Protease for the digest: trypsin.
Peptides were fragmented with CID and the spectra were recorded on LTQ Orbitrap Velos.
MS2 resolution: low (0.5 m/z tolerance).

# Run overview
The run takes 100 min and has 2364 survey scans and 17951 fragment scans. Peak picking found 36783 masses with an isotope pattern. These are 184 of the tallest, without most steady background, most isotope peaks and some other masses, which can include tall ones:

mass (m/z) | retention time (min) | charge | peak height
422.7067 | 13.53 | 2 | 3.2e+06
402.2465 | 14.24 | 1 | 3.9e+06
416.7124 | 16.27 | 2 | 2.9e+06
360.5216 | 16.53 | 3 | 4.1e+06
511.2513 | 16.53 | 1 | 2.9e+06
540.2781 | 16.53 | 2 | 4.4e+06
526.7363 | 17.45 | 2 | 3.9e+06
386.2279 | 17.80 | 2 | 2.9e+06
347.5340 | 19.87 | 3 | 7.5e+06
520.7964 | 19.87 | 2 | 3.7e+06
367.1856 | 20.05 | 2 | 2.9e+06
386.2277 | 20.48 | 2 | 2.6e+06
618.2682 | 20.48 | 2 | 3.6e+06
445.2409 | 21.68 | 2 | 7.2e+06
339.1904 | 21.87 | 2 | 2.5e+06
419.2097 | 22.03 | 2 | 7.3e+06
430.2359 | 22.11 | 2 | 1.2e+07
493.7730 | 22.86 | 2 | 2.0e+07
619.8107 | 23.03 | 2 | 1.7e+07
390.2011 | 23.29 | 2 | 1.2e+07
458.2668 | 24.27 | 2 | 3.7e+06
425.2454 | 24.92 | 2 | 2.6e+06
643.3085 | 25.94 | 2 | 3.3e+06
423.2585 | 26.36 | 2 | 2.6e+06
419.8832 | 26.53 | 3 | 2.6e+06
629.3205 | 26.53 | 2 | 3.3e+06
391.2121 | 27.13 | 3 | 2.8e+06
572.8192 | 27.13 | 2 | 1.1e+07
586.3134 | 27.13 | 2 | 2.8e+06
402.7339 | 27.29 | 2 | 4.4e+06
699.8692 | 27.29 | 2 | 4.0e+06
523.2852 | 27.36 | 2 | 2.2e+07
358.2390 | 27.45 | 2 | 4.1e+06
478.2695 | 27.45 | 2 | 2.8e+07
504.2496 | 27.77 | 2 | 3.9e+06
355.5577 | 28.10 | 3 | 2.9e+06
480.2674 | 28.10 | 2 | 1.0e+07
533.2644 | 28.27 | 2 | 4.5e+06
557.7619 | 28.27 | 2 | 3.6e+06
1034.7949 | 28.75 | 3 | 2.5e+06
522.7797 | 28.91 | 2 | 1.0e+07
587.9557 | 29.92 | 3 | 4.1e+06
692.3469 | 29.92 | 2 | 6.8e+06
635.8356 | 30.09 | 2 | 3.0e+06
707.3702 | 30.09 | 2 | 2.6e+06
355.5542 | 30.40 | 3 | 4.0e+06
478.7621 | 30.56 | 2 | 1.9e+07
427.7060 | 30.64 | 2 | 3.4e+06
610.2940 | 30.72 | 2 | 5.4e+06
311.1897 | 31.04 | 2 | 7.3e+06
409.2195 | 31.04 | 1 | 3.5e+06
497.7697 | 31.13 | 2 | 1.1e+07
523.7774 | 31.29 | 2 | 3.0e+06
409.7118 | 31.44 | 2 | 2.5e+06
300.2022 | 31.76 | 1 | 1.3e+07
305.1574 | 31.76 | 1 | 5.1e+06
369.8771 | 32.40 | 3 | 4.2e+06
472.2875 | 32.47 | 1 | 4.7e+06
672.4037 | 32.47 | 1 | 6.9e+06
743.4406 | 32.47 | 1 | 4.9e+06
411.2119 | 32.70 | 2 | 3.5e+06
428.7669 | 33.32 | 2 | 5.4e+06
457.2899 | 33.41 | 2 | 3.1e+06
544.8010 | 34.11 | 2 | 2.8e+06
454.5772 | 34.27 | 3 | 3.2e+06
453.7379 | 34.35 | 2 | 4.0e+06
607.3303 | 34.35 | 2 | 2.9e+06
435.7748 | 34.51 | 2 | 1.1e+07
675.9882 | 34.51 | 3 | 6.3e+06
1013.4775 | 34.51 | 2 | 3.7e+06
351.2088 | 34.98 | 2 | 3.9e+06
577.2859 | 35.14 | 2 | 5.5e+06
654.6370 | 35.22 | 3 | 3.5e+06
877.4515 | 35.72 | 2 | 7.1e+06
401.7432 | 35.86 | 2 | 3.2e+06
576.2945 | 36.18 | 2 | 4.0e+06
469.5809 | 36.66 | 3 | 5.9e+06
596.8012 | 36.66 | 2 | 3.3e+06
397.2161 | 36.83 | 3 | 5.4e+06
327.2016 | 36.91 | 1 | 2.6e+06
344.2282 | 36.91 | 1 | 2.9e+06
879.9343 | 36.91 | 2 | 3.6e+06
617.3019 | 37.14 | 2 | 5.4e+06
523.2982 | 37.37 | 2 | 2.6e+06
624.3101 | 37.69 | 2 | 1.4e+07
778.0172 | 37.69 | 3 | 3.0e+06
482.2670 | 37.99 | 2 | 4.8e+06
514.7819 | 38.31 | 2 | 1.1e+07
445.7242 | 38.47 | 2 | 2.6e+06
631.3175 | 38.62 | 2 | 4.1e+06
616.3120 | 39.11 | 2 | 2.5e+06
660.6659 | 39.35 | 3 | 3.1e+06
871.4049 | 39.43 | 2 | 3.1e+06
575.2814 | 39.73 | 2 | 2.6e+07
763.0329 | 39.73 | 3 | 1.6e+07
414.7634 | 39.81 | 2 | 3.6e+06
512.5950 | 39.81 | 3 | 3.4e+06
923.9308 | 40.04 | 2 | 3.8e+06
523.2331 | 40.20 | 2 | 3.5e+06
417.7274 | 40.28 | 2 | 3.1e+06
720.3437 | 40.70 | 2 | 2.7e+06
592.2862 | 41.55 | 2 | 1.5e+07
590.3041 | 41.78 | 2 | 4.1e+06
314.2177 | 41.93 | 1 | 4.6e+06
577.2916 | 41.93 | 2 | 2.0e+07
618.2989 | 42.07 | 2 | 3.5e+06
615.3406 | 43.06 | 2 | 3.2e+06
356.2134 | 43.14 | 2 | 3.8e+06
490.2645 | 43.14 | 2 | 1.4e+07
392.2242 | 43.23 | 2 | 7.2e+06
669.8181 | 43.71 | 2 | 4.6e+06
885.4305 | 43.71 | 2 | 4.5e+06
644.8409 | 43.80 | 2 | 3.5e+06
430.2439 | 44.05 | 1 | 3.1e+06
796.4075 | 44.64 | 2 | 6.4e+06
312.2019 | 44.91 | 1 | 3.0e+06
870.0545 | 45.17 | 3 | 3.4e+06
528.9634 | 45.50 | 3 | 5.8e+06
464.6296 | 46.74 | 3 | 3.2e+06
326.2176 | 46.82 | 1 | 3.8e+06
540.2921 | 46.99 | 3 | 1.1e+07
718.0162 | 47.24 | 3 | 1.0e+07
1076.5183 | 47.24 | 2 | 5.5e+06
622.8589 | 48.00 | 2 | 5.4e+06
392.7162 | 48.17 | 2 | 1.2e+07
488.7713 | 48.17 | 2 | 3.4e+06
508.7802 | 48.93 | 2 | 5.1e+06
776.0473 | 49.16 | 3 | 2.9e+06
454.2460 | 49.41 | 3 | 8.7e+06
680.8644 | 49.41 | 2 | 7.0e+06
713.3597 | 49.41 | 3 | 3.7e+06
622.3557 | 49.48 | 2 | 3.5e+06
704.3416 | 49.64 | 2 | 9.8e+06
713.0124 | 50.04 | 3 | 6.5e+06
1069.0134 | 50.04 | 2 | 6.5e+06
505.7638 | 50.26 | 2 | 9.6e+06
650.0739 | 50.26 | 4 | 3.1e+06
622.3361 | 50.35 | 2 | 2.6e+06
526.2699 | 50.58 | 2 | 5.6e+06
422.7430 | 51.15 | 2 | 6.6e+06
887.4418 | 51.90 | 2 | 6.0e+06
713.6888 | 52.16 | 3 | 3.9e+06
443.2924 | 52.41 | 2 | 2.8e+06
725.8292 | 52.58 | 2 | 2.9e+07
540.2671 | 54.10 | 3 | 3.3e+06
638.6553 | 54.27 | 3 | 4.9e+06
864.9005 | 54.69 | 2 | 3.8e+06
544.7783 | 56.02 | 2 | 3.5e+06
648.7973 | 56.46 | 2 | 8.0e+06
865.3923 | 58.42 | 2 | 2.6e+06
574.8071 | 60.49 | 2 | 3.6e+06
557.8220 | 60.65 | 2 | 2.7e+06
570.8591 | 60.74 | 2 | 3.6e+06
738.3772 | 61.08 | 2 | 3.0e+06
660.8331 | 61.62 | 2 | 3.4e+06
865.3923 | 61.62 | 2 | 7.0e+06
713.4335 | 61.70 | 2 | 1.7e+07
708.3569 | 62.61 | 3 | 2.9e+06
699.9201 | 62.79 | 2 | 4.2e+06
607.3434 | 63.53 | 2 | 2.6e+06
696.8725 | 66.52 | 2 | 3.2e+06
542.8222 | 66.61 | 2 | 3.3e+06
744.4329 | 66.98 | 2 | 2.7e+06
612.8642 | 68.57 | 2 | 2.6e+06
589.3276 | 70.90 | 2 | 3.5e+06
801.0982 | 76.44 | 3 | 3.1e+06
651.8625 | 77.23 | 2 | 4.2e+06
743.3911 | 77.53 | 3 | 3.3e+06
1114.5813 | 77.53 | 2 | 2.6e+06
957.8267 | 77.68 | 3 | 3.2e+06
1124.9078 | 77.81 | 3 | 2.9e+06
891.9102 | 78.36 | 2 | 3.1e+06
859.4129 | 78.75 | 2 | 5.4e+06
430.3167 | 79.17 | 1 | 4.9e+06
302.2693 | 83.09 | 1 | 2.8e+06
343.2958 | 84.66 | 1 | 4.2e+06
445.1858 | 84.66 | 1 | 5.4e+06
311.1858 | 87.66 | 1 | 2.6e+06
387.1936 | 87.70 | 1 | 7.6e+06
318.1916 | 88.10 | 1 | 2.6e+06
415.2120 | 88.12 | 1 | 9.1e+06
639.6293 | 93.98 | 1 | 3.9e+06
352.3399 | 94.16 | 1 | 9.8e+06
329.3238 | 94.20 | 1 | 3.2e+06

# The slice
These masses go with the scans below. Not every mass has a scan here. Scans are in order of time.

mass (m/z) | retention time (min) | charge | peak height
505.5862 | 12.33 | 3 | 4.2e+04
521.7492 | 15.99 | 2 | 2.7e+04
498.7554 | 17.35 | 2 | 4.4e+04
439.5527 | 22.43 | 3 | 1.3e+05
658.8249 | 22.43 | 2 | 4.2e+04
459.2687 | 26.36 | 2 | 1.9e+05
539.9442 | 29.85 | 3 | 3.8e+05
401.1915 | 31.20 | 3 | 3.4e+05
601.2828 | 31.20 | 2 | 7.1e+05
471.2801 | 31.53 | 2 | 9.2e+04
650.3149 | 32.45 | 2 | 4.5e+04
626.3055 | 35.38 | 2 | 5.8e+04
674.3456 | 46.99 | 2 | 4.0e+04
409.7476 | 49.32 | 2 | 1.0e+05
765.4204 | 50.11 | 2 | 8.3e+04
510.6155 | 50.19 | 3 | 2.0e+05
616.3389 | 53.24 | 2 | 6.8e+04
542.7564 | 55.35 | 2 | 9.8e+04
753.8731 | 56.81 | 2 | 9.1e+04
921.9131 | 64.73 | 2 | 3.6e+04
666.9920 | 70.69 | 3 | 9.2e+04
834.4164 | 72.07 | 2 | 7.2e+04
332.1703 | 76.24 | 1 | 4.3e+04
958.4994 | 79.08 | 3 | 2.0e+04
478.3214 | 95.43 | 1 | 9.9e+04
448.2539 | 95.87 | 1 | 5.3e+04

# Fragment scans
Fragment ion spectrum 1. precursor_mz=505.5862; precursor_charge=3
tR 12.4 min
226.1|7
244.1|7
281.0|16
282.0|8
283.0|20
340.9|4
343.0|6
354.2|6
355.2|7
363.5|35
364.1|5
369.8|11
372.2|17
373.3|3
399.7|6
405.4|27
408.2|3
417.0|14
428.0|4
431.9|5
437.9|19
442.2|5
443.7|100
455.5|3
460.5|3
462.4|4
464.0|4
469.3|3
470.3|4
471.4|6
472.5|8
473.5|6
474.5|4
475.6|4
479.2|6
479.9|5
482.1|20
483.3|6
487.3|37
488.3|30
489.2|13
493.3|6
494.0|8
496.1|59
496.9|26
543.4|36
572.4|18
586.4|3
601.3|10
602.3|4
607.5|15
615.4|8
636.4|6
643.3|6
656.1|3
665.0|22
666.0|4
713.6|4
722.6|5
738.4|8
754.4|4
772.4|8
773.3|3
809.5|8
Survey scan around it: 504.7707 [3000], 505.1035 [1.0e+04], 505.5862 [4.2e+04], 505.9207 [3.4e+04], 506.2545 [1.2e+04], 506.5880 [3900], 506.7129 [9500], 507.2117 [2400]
Proposed peptides:
1) ADDKAAAEQKDQPK, 0.99
Peak identities:
y12³⁺	443.7
y4	487.3
y10²⁺	543.4
y11³⁺	405.4
y12²⁺	665.0
y13³⁺	482.1
b11²⁺ or b6	572.4
y3	372.2
y11²⁺	607.5
b8	772.4
y8²⁺	472.5
y5	615.4
y3-NH3	355.2
b7	643.3
y3-H2O	354.2
b8 13C	773.3
y3 13C	373.3

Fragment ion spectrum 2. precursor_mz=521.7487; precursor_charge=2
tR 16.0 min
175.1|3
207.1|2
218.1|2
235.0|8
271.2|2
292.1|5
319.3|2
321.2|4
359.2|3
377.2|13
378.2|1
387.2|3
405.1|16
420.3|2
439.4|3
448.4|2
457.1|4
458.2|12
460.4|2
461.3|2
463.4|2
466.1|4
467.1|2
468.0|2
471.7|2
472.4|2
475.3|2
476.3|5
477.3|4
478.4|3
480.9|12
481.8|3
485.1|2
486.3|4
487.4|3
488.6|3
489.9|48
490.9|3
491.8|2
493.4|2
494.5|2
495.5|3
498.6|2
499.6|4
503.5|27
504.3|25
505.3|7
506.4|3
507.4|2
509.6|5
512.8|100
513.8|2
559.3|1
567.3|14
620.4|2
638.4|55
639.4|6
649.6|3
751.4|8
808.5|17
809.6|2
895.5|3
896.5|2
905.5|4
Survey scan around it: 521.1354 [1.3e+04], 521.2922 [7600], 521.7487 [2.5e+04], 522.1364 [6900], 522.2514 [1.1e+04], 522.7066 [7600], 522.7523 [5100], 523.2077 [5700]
Proposed peptides:
1) M[Oxidation]SGIATM[Oxidation]TAK, 0.99
Peak identities:
prec-H2O²⁺	512.8
y6	638.4
y8	808.5
b4	405.1
y5	567.3
a4	377.2
b5-H2O	458.2
y7	751.4
b2	235.0
y6 13C	639.4
b5	476.3
b3	292.1
y9	895.5
b4-H2O	387.2
y3	319.3
y8 13C	809.6
y6-H2O	620.4
a2	207.1

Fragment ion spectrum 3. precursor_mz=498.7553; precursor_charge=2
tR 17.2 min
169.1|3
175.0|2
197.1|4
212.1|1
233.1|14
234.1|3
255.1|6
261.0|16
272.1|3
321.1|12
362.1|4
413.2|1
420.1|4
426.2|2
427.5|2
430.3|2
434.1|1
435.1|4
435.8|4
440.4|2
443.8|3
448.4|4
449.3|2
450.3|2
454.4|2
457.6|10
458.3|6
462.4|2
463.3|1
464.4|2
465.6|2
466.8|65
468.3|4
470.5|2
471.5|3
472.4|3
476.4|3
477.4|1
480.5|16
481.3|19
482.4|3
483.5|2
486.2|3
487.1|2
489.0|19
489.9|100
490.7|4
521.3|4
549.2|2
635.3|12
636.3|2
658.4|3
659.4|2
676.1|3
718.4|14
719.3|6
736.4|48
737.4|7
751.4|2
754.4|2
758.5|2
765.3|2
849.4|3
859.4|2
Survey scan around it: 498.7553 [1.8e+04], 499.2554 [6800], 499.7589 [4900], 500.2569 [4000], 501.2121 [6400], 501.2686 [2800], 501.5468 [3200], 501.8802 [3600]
Proposed peptides:
1) M[Oxidation]LTNTVSSK, 0.99
Peak identities:
prec-H2O²⁺	489.9
y7	736.4
b2	261.0
a2	233.1
y7-H2O	718.4
y6	635.3
y3	321.1
y7 13C	737.4
b3	362.1
y5	521.3
b6-H2O	658.4
y2	234.1
y8	849.4
y6 13C	636.3

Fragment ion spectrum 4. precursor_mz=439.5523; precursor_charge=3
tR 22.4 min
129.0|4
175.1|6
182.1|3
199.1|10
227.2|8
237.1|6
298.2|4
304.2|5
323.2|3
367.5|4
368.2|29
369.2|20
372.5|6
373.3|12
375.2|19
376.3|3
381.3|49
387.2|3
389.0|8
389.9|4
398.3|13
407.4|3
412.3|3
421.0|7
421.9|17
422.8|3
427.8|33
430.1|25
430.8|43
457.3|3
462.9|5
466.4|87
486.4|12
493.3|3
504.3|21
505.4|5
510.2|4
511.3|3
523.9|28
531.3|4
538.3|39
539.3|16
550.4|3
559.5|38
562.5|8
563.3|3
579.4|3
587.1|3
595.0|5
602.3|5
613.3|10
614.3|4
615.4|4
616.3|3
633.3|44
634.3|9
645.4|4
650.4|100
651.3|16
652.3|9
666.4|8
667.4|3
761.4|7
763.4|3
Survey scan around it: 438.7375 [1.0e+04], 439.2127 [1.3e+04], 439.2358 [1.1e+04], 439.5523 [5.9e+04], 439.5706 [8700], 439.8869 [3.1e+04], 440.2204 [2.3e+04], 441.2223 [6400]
Proposed peptides:
1) QAADAVKEEAER, 0.99
Peak identities:
y8²⁺	466.4
y6²⁺	381.3
y5	633.3
y7²⁺	430.8
b6-H2O	538.3
y10²⁺	559.5
b4-H2O	368.2
y9²⁺	523.9
y4	504.3
y3	375.2
y7-H2O²⁺	421.9
b6-H2O 13C	539.3
b8-H2O²⁺	398.3
y4-H2O	486.4
y10³⁺	373.3
y5 13C	634.3
b7-H2O	666.4
y6	761.4
y1	175.1
y2	304.2
y4 13C	505.4
y11²⁺	595.0
b2-H2O	182.1
y3 13C	376.3

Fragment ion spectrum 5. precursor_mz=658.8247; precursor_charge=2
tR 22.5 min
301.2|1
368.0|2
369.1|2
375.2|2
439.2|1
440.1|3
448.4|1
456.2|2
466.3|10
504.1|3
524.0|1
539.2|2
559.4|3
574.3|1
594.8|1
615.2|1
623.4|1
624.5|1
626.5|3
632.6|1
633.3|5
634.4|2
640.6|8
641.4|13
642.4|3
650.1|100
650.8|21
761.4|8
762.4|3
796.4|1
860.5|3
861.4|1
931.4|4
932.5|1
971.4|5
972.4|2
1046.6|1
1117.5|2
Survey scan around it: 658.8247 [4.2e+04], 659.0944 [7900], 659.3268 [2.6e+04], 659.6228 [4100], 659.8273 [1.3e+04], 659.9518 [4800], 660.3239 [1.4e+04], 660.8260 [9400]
The same neutral mass as scan 4, at another charge and at about the same time. The peaks in common include scan 4's y3, y4, y5, y6, y8²⁺ and y10²⁺.
Proposed peptides:
1) QAADAVKEEAER, 0.99
Peak identities:
prec-H2O²⁺	650.1
prec-NH3²⁺	650.8
y8²⁺	466.3
y6	761.4
y5	633.3
y8	931.4
y10²⁺	559.4
b5-NH3	440.1
y7	860.5
y4	504.1
y6 13C	762.4
b4-NH3	369.1
b4-H2O	368.0
y3	375.2
y5 13C	634.4
y8 13C	932.5
y7 13C	861.4

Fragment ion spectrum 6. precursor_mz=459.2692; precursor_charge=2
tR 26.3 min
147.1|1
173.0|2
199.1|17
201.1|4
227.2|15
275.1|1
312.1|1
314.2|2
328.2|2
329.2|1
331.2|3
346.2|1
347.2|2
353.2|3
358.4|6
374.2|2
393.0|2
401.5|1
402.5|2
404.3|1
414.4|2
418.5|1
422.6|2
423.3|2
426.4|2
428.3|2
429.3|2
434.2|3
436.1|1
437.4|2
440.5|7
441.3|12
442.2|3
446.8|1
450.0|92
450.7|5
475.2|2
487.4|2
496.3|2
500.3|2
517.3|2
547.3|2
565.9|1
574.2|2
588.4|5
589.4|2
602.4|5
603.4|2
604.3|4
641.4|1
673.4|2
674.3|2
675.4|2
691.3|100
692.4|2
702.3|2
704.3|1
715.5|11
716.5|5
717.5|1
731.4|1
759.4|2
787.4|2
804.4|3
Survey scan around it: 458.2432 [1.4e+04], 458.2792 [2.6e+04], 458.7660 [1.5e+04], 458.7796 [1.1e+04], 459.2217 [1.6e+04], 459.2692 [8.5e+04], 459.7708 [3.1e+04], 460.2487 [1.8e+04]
Proposed peptides: not identified

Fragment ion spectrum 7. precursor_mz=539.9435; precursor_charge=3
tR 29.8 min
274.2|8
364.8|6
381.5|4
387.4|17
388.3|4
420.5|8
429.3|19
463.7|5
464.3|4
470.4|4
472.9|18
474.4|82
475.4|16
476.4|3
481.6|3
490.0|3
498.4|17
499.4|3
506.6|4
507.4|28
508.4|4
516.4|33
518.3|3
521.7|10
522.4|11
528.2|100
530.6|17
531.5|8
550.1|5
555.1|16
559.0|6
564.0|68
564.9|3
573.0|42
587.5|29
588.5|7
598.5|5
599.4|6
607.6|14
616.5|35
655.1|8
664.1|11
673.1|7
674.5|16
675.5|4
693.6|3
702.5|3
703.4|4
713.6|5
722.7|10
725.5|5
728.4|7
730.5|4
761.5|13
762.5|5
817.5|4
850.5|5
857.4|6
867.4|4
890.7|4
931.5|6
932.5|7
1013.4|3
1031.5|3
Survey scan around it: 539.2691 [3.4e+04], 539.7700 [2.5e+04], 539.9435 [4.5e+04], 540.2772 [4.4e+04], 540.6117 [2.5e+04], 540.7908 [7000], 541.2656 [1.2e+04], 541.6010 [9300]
Proposed peptides: none found

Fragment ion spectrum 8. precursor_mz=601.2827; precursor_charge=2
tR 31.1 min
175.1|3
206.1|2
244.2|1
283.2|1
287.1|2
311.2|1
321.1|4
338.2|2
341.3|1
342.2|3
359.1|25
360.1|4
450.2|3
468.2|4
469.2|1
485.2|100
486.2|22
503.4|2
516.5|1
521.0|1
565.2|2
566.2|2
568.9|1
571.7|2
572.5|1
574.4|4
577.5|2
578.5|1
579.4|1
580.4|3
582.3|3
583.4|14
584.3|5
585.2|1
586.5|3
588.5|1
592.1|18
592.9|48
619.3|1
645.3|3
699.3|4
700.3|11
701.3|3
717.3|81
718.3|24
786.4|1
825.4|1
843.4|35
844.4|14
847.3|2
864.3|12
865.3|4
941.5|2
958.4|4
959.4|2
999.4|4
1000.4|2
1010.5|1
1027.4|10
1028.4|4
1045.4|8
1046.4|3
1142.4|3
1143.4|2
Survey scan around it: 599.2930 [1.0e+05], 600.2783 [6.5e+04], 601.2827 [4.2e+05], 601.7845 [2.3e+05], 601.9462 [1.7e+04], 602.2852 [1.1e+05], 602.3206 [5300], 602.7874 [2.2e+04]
Proposed peptides:
1) RSDGSVDFYR, 0.99
Peak identities:
y3	485.2
b7	717.3
y7	843.4
b3	359.1
b7 13C	718.3
y3 13C	486.2
prec-H2O²⁺	592.1
y7 13C	844.4
b8	864.3
b7-NH3	700.3
b9	1027.4
y9	1045.4
y2-NH3	321.1
a9	999.4
b8 13C	865.3
y8	958.4
y3-NH3	468.2
b3 13C	360.1
y4-H2O	582.3
b3-NH3	342.2
y9 13C	1046.4
y1	175.1
b7-NH3 13C	701.3
y2	338.2
y8-NH3	941.5
y8 13C	959.4
y3-NH3 13C	469.2

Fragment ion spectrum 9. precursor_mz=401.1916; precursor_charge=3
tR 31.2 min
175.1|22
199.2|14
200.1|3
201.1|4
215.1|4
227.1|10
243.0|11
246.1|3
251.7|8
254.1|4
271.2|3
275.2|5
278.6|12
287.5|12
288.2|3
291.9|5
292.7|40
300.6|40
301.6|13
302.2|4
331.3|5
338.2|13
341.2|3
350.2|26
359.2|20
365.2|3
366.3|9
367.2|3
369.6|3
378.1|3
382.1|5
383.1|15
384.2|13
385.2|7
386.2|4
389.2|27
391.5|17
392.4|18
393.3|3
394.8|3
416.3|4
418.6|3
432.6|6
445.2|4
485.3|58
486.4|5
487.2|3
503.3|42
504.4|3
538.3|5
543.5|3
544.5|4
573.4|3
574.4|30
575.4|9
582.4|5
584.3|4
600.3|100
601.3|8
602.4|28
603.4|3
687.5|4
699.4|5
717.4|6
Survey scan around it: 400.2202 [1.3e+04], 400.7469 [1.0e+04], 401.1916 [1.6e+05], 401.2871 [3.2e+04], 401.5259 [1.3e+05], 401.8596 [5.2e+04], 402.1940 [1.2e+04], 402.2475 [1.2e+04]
Same neutral mass as scan 8, in a different charge state and at about the same time. Shared peaks include that scan's b7, y1, y2 and y3.
Proposed peptides:
1) RSDGSVDFYR, 0.99
Peak identities:
y4	600.3
y3	485.3
b5	503.3
y4²⁺	300.6
b6-H2O²⁺	292.7
b6	602.4
y5²⁺ or b7-H2O²⁺	350.2
y1	175.1
b3 or b7²⁺	359.2
y2	338.2
b2-NH3	227.1
y4 13C	601.3
b7	717.4
y3 13C	486.4
b6-H2O	584.3
b4	416.3
b5 13C	504.4
b6 13C	603.4

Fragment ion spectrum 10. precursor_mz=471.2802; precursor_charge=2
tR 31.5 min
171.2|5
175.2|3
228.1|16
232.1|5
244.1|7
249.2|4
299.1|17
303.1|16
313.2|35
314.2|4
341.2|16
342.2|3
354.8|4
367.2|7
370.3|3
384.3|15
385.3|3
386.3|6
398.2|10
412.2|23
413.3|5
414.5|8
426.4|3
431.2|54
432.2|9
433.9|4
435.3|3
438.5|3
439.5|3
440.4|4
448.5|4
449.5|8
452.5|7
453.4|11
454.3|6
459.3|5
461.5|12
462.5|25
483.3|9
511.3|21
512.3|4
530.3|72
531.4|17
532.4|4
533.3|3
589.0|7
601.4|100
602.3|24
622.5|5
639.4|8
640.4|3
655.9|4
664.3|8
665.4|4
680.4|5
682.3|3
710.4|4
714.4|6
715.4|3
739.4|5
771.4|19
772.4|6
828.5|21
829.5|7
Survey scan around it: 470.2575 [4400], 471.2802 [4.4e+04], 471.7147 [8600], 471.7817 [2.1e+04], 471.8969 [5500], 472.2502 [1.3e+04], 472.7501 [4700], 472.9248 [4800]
Proposed peptides: not identified

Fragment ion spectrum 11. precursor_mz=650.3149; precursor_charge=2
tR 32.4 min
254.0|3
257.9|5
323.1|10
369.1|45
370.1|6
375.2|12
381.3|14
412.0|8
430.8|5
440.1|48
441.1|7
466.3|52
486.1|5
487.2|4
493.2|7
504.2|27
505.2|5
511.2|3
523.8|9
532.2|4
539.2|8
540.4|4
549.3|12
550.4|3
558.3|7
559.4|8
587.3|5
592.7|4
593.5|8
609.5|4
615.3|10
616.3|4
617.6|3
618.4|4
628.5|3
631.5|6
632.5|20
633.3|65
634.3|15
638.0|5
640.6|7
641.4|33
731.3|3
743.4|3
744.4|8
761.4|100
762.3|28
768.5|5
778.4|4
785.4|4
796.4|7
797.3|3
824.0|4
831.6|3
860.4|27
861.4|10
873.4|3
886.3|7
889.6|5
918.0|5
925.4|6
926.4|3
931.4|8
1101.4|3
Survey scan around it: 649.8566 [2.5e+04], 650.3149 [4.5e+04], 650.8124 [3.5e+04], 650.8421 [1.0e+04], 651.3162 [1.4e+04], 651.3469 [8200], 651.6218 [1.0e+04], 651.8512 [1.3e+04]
Relative to scan 5, the neutral mass is about 17.02 Da lighter. Recurring here: that scan's y3, y4, y5, y6, y7, y8, y8²⁺ and y10²⁺.
Proposed peptides:
1) [Gln->pyro-Glu]-QAADAVKEEAER, 0.99
Peak identities:
y6	761.4
y5	633.3
y8²⁺	466.3
b5	440.1
b4	369.1
prec-H2O²⁺	641.4
y6 13C	762.3
y4	504.2
y7	860.4
y5 13C	634.3
y6²⁺	381.3
y3	375.2
y7 13C	861.4
y5-H2O	615.3
y9²⁺	523.8
b6	539.2
y10²⁺	559.4
y8	931.4
y6-NH3	744.4
b8	796.4
b5 13C	441.1
b9	925.4
b4 13C	370.1
y7²⁺	430.8
y4 13C	505.2
b8-H2O	778.4
y5-H2O 13C	616.3
b8 13C	797.3
y6-H2O	743.4
b3	254.0
a6	511.2
b9 13C	926.4

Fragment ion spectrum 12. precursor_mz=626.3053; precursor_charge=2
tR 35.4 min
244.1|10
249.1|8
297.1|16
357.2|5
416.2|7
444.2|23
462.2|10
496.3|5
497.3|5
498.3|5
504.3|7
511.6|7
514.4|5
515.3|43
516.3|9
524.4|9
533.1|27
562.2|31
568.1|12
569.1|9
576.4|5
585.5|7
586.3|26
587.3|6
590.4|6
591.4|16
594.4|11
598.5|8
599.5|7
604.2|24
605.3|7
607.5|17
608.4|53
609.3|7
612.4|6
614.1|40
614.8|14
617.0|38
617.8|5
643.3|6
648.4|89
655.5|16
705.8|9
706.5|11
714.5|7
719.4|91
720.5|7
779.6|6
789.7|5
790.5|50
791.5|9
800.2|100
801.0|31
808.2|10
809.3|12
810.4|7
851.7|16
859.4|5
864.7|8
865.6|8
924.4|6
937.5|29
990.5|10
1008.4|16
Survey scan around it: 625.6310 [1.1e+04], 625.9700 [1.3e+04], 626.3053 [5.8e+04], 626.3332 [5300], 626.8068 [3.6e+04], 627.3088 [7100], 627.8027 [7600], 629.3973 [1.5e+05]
Proposed peptides:
1) EGQFAAGSM[Oxidation]LPK, 0.99
Peak identities:
y7	719.4
y6	648.4
y8	790.5
b5-H2O	515.3
prec-H2O²⁺	617.0
y11²⁺	562.2
y9	937.5
b5	533.1
b6-H2O	586.3
b6	604.2
b4-H2O	444.2
y5	591.4
b3-H2O	297.1
b10	1008.4
y2	244.1
b10-H2O	990.5
b4	462.2
y8 13C	791.5
b6 13C	605.3
y4	504.3
y7 13C	720.5
b7-H2O	643.3
y3	357.2

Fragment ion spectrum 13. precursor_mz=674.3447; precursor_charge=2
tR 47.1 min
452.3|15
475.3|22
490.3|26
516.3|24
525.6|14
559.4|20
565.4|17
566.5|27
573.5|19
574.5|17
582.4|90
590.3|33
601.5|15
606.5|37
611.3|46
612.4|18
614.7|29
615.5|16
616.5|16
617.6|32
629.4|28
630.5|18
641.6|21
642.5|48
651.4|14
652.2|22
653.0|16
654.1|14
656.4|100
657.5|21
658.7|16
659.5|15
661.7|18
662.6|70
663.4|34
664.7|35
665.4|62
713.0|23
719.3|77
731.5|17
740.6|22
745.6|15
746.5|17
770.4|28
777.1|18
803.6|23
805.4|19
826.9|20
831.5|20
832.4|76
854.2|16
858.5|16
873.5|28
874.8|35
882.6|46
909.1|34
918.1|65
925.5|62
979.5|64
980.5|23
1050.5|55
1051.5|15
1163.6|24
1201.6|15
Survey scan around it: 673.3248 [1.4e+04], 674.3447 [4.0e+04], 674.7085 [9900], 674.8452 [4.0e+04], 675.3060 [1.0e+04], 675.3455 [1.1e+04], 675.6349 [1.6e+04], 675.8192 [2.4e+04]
Proposed peptides:
1) IALAM[Oxidation]IEDAEQK, 0.99
Peak identities:
y10²⁺	582.4
y6	719.3
y7	832.4
y8	979.5
prec-H2O²⁺	665.4
y9	1050.5
y5	590.3
b8	873.5
b6	629.4
y8²⁺	490.3
b5	516.3
y10	1163.6
y8 13C	980.5
y4	475.3
y9 13C	1051.5
b11	1201.6

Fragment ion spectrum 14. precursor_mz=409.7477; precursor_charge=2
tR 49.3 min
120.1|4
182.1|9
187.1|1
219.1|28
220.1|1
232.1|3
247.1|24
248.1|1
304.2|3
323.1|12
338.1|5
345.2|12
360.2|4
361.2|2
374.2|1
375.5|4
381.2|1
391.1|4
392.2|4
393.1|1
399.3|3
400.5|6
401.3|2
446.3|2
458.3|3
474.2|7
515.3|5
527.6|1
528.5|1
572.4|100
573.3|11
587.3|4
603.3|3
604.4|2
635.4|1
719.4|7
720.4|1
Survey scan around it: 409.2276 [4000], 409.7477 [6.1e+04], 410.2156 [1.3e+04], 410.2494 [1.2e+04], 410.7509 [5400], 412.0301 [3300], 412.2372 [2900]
Proposed peptides:
1) VFNLIGR, 0.99
Peak identities:
y5	572.4
a2	219.1
b2	247.1
y3	345.2
y5 13C	573.3
b4	474.2
y6	719.4
y6²⁺	360.2
b5	587.3
immonium F	120.1
y4	458.3
y2	232.1
a4	446.3
y6 13C	720.4

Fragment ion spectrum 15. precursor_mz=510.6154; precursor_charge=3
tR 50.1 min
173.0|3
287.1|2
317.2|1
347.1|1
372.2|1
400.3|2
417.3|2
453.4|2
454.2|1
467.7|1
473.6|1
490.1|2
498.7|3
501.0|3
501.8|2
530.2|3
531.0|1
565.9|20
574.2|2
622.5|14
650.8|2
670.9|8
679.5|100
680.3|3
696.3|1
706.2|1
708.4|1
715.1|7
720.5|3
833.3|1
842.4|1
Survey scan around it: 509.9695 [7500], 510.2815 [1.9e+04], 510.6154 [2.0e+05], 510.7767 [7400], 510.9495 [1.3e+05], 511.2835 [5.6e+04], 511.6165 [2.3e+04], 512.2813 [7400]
Proposed peptides:
1) TANIALLHYTDGIK, 0.99
Peak identities:
y12²⁺	679.5
y10²⁺	565.9
y11²⁺	622.5
y13²⁺	715.1
b7-NH3	680.3
b2	173.0
y9²⁺	530.2

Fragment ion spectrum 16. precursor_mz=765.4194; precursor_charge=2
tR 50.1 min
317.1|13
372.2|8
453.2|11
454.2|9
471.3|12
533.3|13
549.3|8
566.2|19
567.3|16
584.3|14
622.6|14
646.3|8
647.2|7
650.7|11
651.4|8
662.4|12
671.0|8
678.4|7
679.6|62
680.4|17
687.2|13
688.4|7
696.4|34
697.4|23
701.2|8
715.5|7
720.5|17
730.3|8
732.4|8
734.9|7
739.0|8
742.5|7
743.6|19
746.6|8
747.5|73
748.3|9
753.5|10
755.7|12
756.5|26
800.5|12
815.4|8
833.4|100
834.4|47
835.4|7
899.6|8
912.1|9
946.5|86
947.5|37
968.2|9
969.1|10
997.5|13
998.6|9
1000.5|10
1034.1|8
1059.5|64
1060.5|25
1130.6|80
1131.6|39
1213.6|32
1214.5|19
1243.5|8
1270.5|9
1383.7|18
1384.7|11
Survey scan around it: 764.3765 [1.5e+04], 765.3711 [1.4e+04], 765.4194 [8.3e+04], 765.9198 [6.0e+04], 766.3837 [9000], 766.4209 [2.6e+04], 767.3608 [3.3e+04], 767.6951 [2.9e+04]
Proposed peptides:
1) TANIALLHYTDGIK, 0.99
Peak identities:
y7	833.4
y8	946.5
y10	1130.6
y9	1059.5
y12²⁺	679.6
y10 13C	1131.6
y8 13C	947.5
y6	696.4
b11	1213.6
prec-H2O²⁺	756.5
y9 13C	1060.5
b11 13C	1214.5
b6-H2O or y10²⁺	566.2
b13	1383.7
y11²⁺	622.6
b6	584.3
b9	997.5
y3	317.1
y5	533.3
b5	471.3
b5-H2O	453.2
b13 13C	1384.7
b12	1270.5
b9 13C	998.6
a4	372.2
y7-H2O	815.4
y11	1243.5
y6-H2O	678.4

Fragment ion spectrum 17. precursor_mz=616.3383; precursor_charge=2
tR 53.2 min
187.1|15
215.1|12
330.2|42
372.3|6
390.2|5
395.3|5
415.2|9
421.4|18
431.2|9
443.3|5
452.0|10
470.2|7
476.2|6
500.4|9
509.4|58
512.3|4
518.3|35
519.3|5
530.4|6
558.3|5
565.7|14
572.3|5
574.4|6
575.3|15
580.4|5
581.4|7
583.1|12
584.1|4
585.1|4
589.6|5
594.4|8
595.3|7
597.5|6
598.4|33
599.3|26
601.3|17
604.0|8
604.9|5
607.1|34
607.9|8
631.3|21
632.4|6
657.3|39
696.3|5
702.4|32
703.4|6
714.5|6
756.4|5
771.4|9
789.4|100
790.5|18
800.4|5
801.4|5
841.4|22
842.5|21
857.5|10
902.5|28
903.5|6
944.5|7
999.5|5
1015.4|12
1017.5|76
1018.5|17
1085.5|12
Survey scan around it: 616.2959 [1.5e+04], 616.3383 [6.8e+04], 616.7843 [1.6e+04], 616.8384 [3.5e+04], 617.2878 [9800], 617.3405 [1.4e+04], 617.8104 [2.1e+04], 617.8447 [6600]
Proposed peptides:
1) TLDISAISFHK, 0.99
Peak identities:
y7	789.4
y9	1017.5
y9²⁺	509.4
b3	330.2
y4	518.3
prec-H2O²⁺	607.1
y6	702.4
y8	902.5
y5	631.3
y7 13C	790.5
y9 13C	1018.5
b6	601.3
a2	187.1
b2	215.1
b10	1085.5
y8²⁺	452.0
y7-H2O	771.4
a4	415.2
y9-H2O²⁺ or y4-H2O	500.4
y3	431.2
b7	714.5
y6 13C	703.4
b5	530.4
y8 13C	903.5
y5 13C	632.4
y9-H2O	999.5
b4	443.3
y4 13C	519.3
b7-H2O	696.3
b8	801.4
y7²⁺	395.3
b5-H2O	512.3

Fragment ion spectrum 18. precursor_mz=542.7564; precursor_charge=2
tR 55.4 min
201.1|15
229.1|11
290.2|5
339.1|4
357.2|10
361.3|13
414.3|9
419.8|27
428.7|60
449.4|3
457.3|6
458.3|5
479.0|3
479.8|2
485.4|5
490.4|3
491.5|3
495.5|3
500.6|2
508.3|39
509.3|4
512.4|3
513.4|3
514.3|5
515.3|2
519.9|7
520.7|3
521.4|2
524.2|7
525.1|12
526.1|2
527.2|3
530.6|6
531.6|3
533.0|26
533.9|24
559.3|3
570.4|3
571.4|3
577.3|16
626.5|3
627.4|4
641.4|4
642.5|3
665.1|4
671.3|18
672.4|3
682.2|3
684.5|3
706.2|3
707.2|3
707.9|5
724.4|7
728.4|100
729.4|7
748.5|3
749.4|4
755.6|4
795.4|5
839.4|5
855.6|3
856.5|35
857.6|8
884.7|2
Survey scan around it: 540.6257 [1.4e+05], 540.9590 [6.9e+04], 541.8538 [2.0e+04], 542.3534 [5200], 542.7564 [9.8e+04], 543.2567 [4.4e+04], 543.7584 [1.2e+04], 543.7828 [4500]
Proposed peptides:
1) DLQGYFADR, 0.99
Peak identities:
y6	728.4
y7²⁺	428.7
y4	508.3
y7	856.5
y7-H2O²⁺	419.8
y5	671.3
b5	577.3
a2	201.1
y3	361.3
b2	229.1
b3	357.2
b4	414.3
y7 13C	857.6
b6	724.4
y6 13C	729.4
y7-NH3	839.4
y2	290.2
b7	795.4
y4 13C	509.3
b5-H2O	559.3
y5 13C	672.4

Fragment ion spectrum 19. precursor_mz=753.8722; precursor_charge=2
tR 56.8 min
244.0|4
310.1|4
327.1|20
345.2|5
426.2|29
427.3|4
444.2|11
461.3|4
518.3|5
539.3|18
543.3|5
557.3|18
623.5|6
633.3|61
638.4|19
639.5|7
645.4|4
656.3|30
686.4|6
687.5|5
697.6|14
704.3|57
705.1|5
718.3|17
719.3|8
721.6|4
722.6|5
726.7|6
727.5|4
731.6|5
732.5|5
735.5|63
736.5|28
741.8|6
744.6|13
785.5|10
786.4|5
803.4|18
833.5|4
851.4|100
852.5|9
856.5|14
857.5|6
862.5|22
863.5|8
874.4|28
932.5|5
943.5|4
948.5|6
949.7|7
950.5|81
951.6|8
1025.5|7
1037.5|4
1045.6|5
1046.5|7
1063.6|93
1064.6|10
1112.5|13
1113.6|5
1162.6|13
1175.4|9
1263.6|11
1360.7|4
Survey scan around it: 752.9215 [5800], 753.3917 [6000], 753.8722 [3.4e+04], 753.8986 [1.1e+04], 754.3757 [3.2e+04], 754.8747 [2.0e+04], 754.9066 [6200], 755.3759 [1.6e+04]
Proposed peptides:
1) DQTVIVFAN[Deamidated]GENAK, 0.98
Peak identities:
y8	851.4
y10	1063.6
y9	950.5
y6	633.3
y7	704.3
b6	656.3
b4-H2O	426.2
b8	874.4
b3-H2O	327.1
b6-H2O	638.4
b5	557.3
b7	803.4
b5-H2O	539.3
b8-H2O	856.5
y11	1162.6
y12	1263.6
b4	444.2
b7-H2O	785.5
y10 13C	1064.6
b11	1175.4
y8 13C	852.5
y9 13C	951.6
b6-H2O 13C	639.5
y7-H2O	686.4
y10-H2O	1045.6
y5	518.3
y9-H2O	932.5
b3	345.2
y4	461.3
b13	1360.7
y8-H2O	833.5
b2	244.0

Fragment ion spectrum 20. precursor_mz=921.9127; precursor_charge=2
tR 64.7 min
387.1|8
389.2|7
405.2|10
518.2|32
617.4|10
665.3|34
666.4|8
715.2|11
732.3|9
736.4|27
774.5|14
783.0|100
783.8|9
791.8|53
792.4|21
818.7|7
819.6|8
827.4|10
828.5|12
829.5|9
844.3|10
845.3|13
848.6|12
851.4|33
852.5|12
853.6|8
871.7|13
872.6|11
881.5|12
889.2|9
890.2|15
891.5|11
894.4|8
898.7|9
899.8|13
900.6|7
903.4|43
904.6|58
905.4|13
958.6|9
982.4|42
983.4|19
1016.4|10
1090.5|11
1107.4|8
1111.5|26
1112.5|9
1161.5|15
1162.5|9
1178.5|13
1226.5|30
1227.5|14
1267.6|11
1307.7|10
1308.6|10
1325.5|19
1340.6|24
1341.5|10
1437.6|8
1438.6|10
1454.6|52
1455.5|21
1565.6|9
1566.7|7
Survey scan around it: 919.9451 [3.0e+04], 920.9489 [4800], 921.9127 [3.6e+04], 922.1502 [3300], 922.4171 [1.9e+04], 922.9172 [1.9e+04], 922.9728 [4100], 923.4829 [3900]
Proposed peptides:
1) FIQNNDEMDAFLEEK, 0.99
Peak identities:
y13-H2O²⁺	783.0
y13²⁺	791.8
y12	1454.6
y8	982.4
y5	665.3
y7	851.4
y4	518.2
y10	1226.5
y6	736.4
y9	1111.5
y11	1340.6
y12 13C	1455.5
y8 13C	983.4
b11	1325.5
b10-NH3	1161.5
y10 13C	1227.5
b10	1178.5
y14²⁺	848.6
y7 13C	852.5
y3	405.2
b7-NH3	844.3
y11 13C	1341.5
b12	1438.6
b5	617.4
b10-NH3 13C	1162.5
b6	732.3
y9 13C	1112.5
y13-NH3	1565.6
y3-H2O	387.1
y5 13C	666.4
b9	1107.4
y12-NH3	1437.6
y13-NH3 13C	1566.7
b3	389.2

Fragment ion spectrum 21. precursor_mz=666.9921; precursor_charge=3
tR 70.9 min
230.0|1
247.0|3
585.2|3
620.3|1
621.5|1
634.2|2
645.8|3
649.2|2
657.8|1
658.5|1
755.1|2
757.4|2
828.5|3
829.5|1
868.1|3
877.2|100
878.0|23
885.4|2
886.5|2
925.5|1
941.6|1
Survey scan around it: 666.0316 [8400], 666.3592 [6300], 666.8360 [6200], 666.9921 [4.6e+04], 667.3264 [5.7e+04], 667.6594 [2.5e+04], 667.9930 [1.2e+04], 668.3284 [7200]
Proposed peptides:
1) VM[Oxidation]PFWEDHIAPDLLDGK, 0.90
Peak identities:
y15²⁺	877.2
y15-H2O²⁺	868.1
y15³⁺	585.2
b2	247.0
y16³⁺	634.2
y13²⁺	755.1
y9	941.6

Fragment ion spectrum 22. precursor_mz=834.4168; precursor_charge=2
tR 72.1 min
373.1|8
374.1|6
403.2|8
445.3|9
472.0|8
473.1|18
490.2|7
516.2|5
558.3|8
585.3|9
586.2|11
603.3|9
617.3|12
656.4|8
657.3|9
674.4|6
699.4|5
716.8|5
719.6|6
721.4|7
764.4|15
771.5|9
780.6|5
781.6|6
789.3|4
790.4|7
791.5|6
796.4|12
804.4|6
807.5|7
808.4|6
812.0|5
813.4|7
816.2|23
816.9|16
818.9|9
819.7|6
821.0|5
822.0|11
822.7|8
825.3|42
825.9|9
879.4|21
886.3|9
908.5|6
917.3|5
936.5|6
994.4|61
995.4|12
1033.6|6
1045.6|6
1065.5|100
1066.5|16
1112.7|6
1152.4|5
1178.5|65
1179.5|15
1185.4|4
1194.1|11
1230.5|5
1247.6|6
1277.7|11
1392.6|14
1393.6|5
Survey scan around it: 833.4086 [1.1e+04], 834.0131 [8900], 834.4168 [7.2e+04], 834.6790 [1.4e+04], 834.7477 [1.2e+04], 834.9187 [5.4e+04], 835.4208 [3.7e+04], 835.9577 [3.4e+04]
Proposed peptides:
1) QFDVLADDFTINAAK, 0.99
Peak identities:
y10	1065.5
y11	1178.5
y9	994.4
prec-H2O²⁺	825.3
y8	879.4
b4-NH3	473.1
y10 13C	1066.5
y11 13C	1179.5
y7	764.4
y13	1392.6
y6	617.3
y9 13C	995.4
y12	1277.7
b5-NH3	586.2
b5-H2O	585.3
b6-NH3	657.3
b8-H2O	886.3
b5	603.3
y4	403.2
b4-H2O	472.0
b3-H2O	373.1
b6-H2O	656.4
b4	490.2
b11-H2O	1247.6
b6	674.4
y13 13C	1393.6
y5	516.2
b10	1152.4
b7	789.3

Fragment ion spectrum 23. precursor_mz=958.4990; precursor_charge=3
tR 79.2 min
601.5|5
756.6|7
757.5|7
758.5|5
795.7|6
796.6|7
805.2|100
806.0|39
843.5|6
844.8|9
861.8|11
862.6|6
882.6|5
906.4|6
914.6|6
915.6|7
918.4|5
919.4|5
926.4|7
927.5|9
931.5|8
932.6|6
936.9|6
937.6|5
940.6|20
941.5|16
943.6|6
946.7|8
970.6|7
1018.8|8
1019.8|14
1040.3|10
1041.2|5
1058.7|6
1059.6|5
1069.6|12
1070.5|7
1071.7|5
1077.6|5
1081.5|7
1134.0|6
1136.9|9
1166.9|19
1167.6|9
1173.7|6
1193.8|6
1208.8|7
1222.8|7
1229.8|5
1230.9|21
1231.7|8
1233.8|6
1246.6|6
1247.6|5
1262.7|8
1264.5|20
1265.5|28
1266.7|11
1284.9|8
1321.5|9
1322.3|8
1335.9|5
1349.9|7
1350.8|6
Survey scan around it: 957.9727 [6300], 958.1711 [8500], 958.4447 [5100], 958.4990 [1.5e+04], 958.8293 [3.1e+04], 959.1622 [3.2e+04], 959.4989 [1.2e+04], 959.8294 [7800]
Proposed peptides:
1) SFASTQDVLSDLPGPSSN[Deamidated]VQSLLALLGR, 0.50
Peak identities:
y16²⁺	805.2
b25²⁺	1265.5
b12	1264.5
y20²⁺	1019.8
y10	1069.6
y17²⁺	861.8
b26²⁺	1321.5
y11-NH3	1167.6
y25²⁺	1284.9
y9	970.6
y10 13C	1070.5
b12-H2O	1246.6

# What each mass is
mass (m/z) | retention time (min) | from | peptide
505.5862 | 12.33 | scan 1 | ADDKAAAEQKDQPK
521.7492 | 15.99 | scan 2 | M[Oxidation]SGIATM[Oxidation]TAK
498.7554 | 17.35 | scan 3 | M[Oxidation]LTNTVSSK
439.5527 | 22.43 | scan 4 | QAADAVKEEAER
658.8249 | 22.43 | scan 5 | QAADAVKEEAER
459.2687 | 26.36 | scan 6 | not assigned
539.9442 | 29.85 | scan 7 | not assigned
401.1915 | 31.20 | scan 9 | RSDGSVDFYR
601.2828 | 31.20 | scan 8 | RSDGSVDFYR
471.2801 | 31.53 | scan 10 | not assigned
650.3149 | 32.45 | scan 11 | [Gln->pyro-Glu]-QAADAVKEEAER
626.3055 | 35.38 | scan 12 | EGQFAAGSM[Oxidation]LPK
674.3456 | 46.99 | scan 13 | IALAM[Oxidation]IEDAEQK
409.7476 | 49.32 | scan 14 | VFNLIGR
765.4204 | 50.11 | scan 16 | TANIALLHYTDGIK
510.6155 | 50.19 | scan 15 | TANIALLHYTDGIK
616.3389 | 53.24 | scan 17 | TLDISAISFHK
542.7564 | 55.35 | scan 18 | DLQGYFADR
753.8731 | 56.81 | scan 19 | DQTVIVFAN[Deamidated]GENAK
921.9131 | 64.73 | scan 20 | FIQNNDEMDAFLEEK
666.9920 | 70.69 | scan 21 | VM[Oxidation]PFWEDHIAPDLLDGK
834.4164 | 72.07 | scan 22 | QFDVLADDFTINAAK
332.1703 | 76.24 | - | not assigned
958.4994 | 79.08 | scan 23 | SFASTQDVLSDLPGPSSN[Deamidated]VQSLLALLGR (uncertain)
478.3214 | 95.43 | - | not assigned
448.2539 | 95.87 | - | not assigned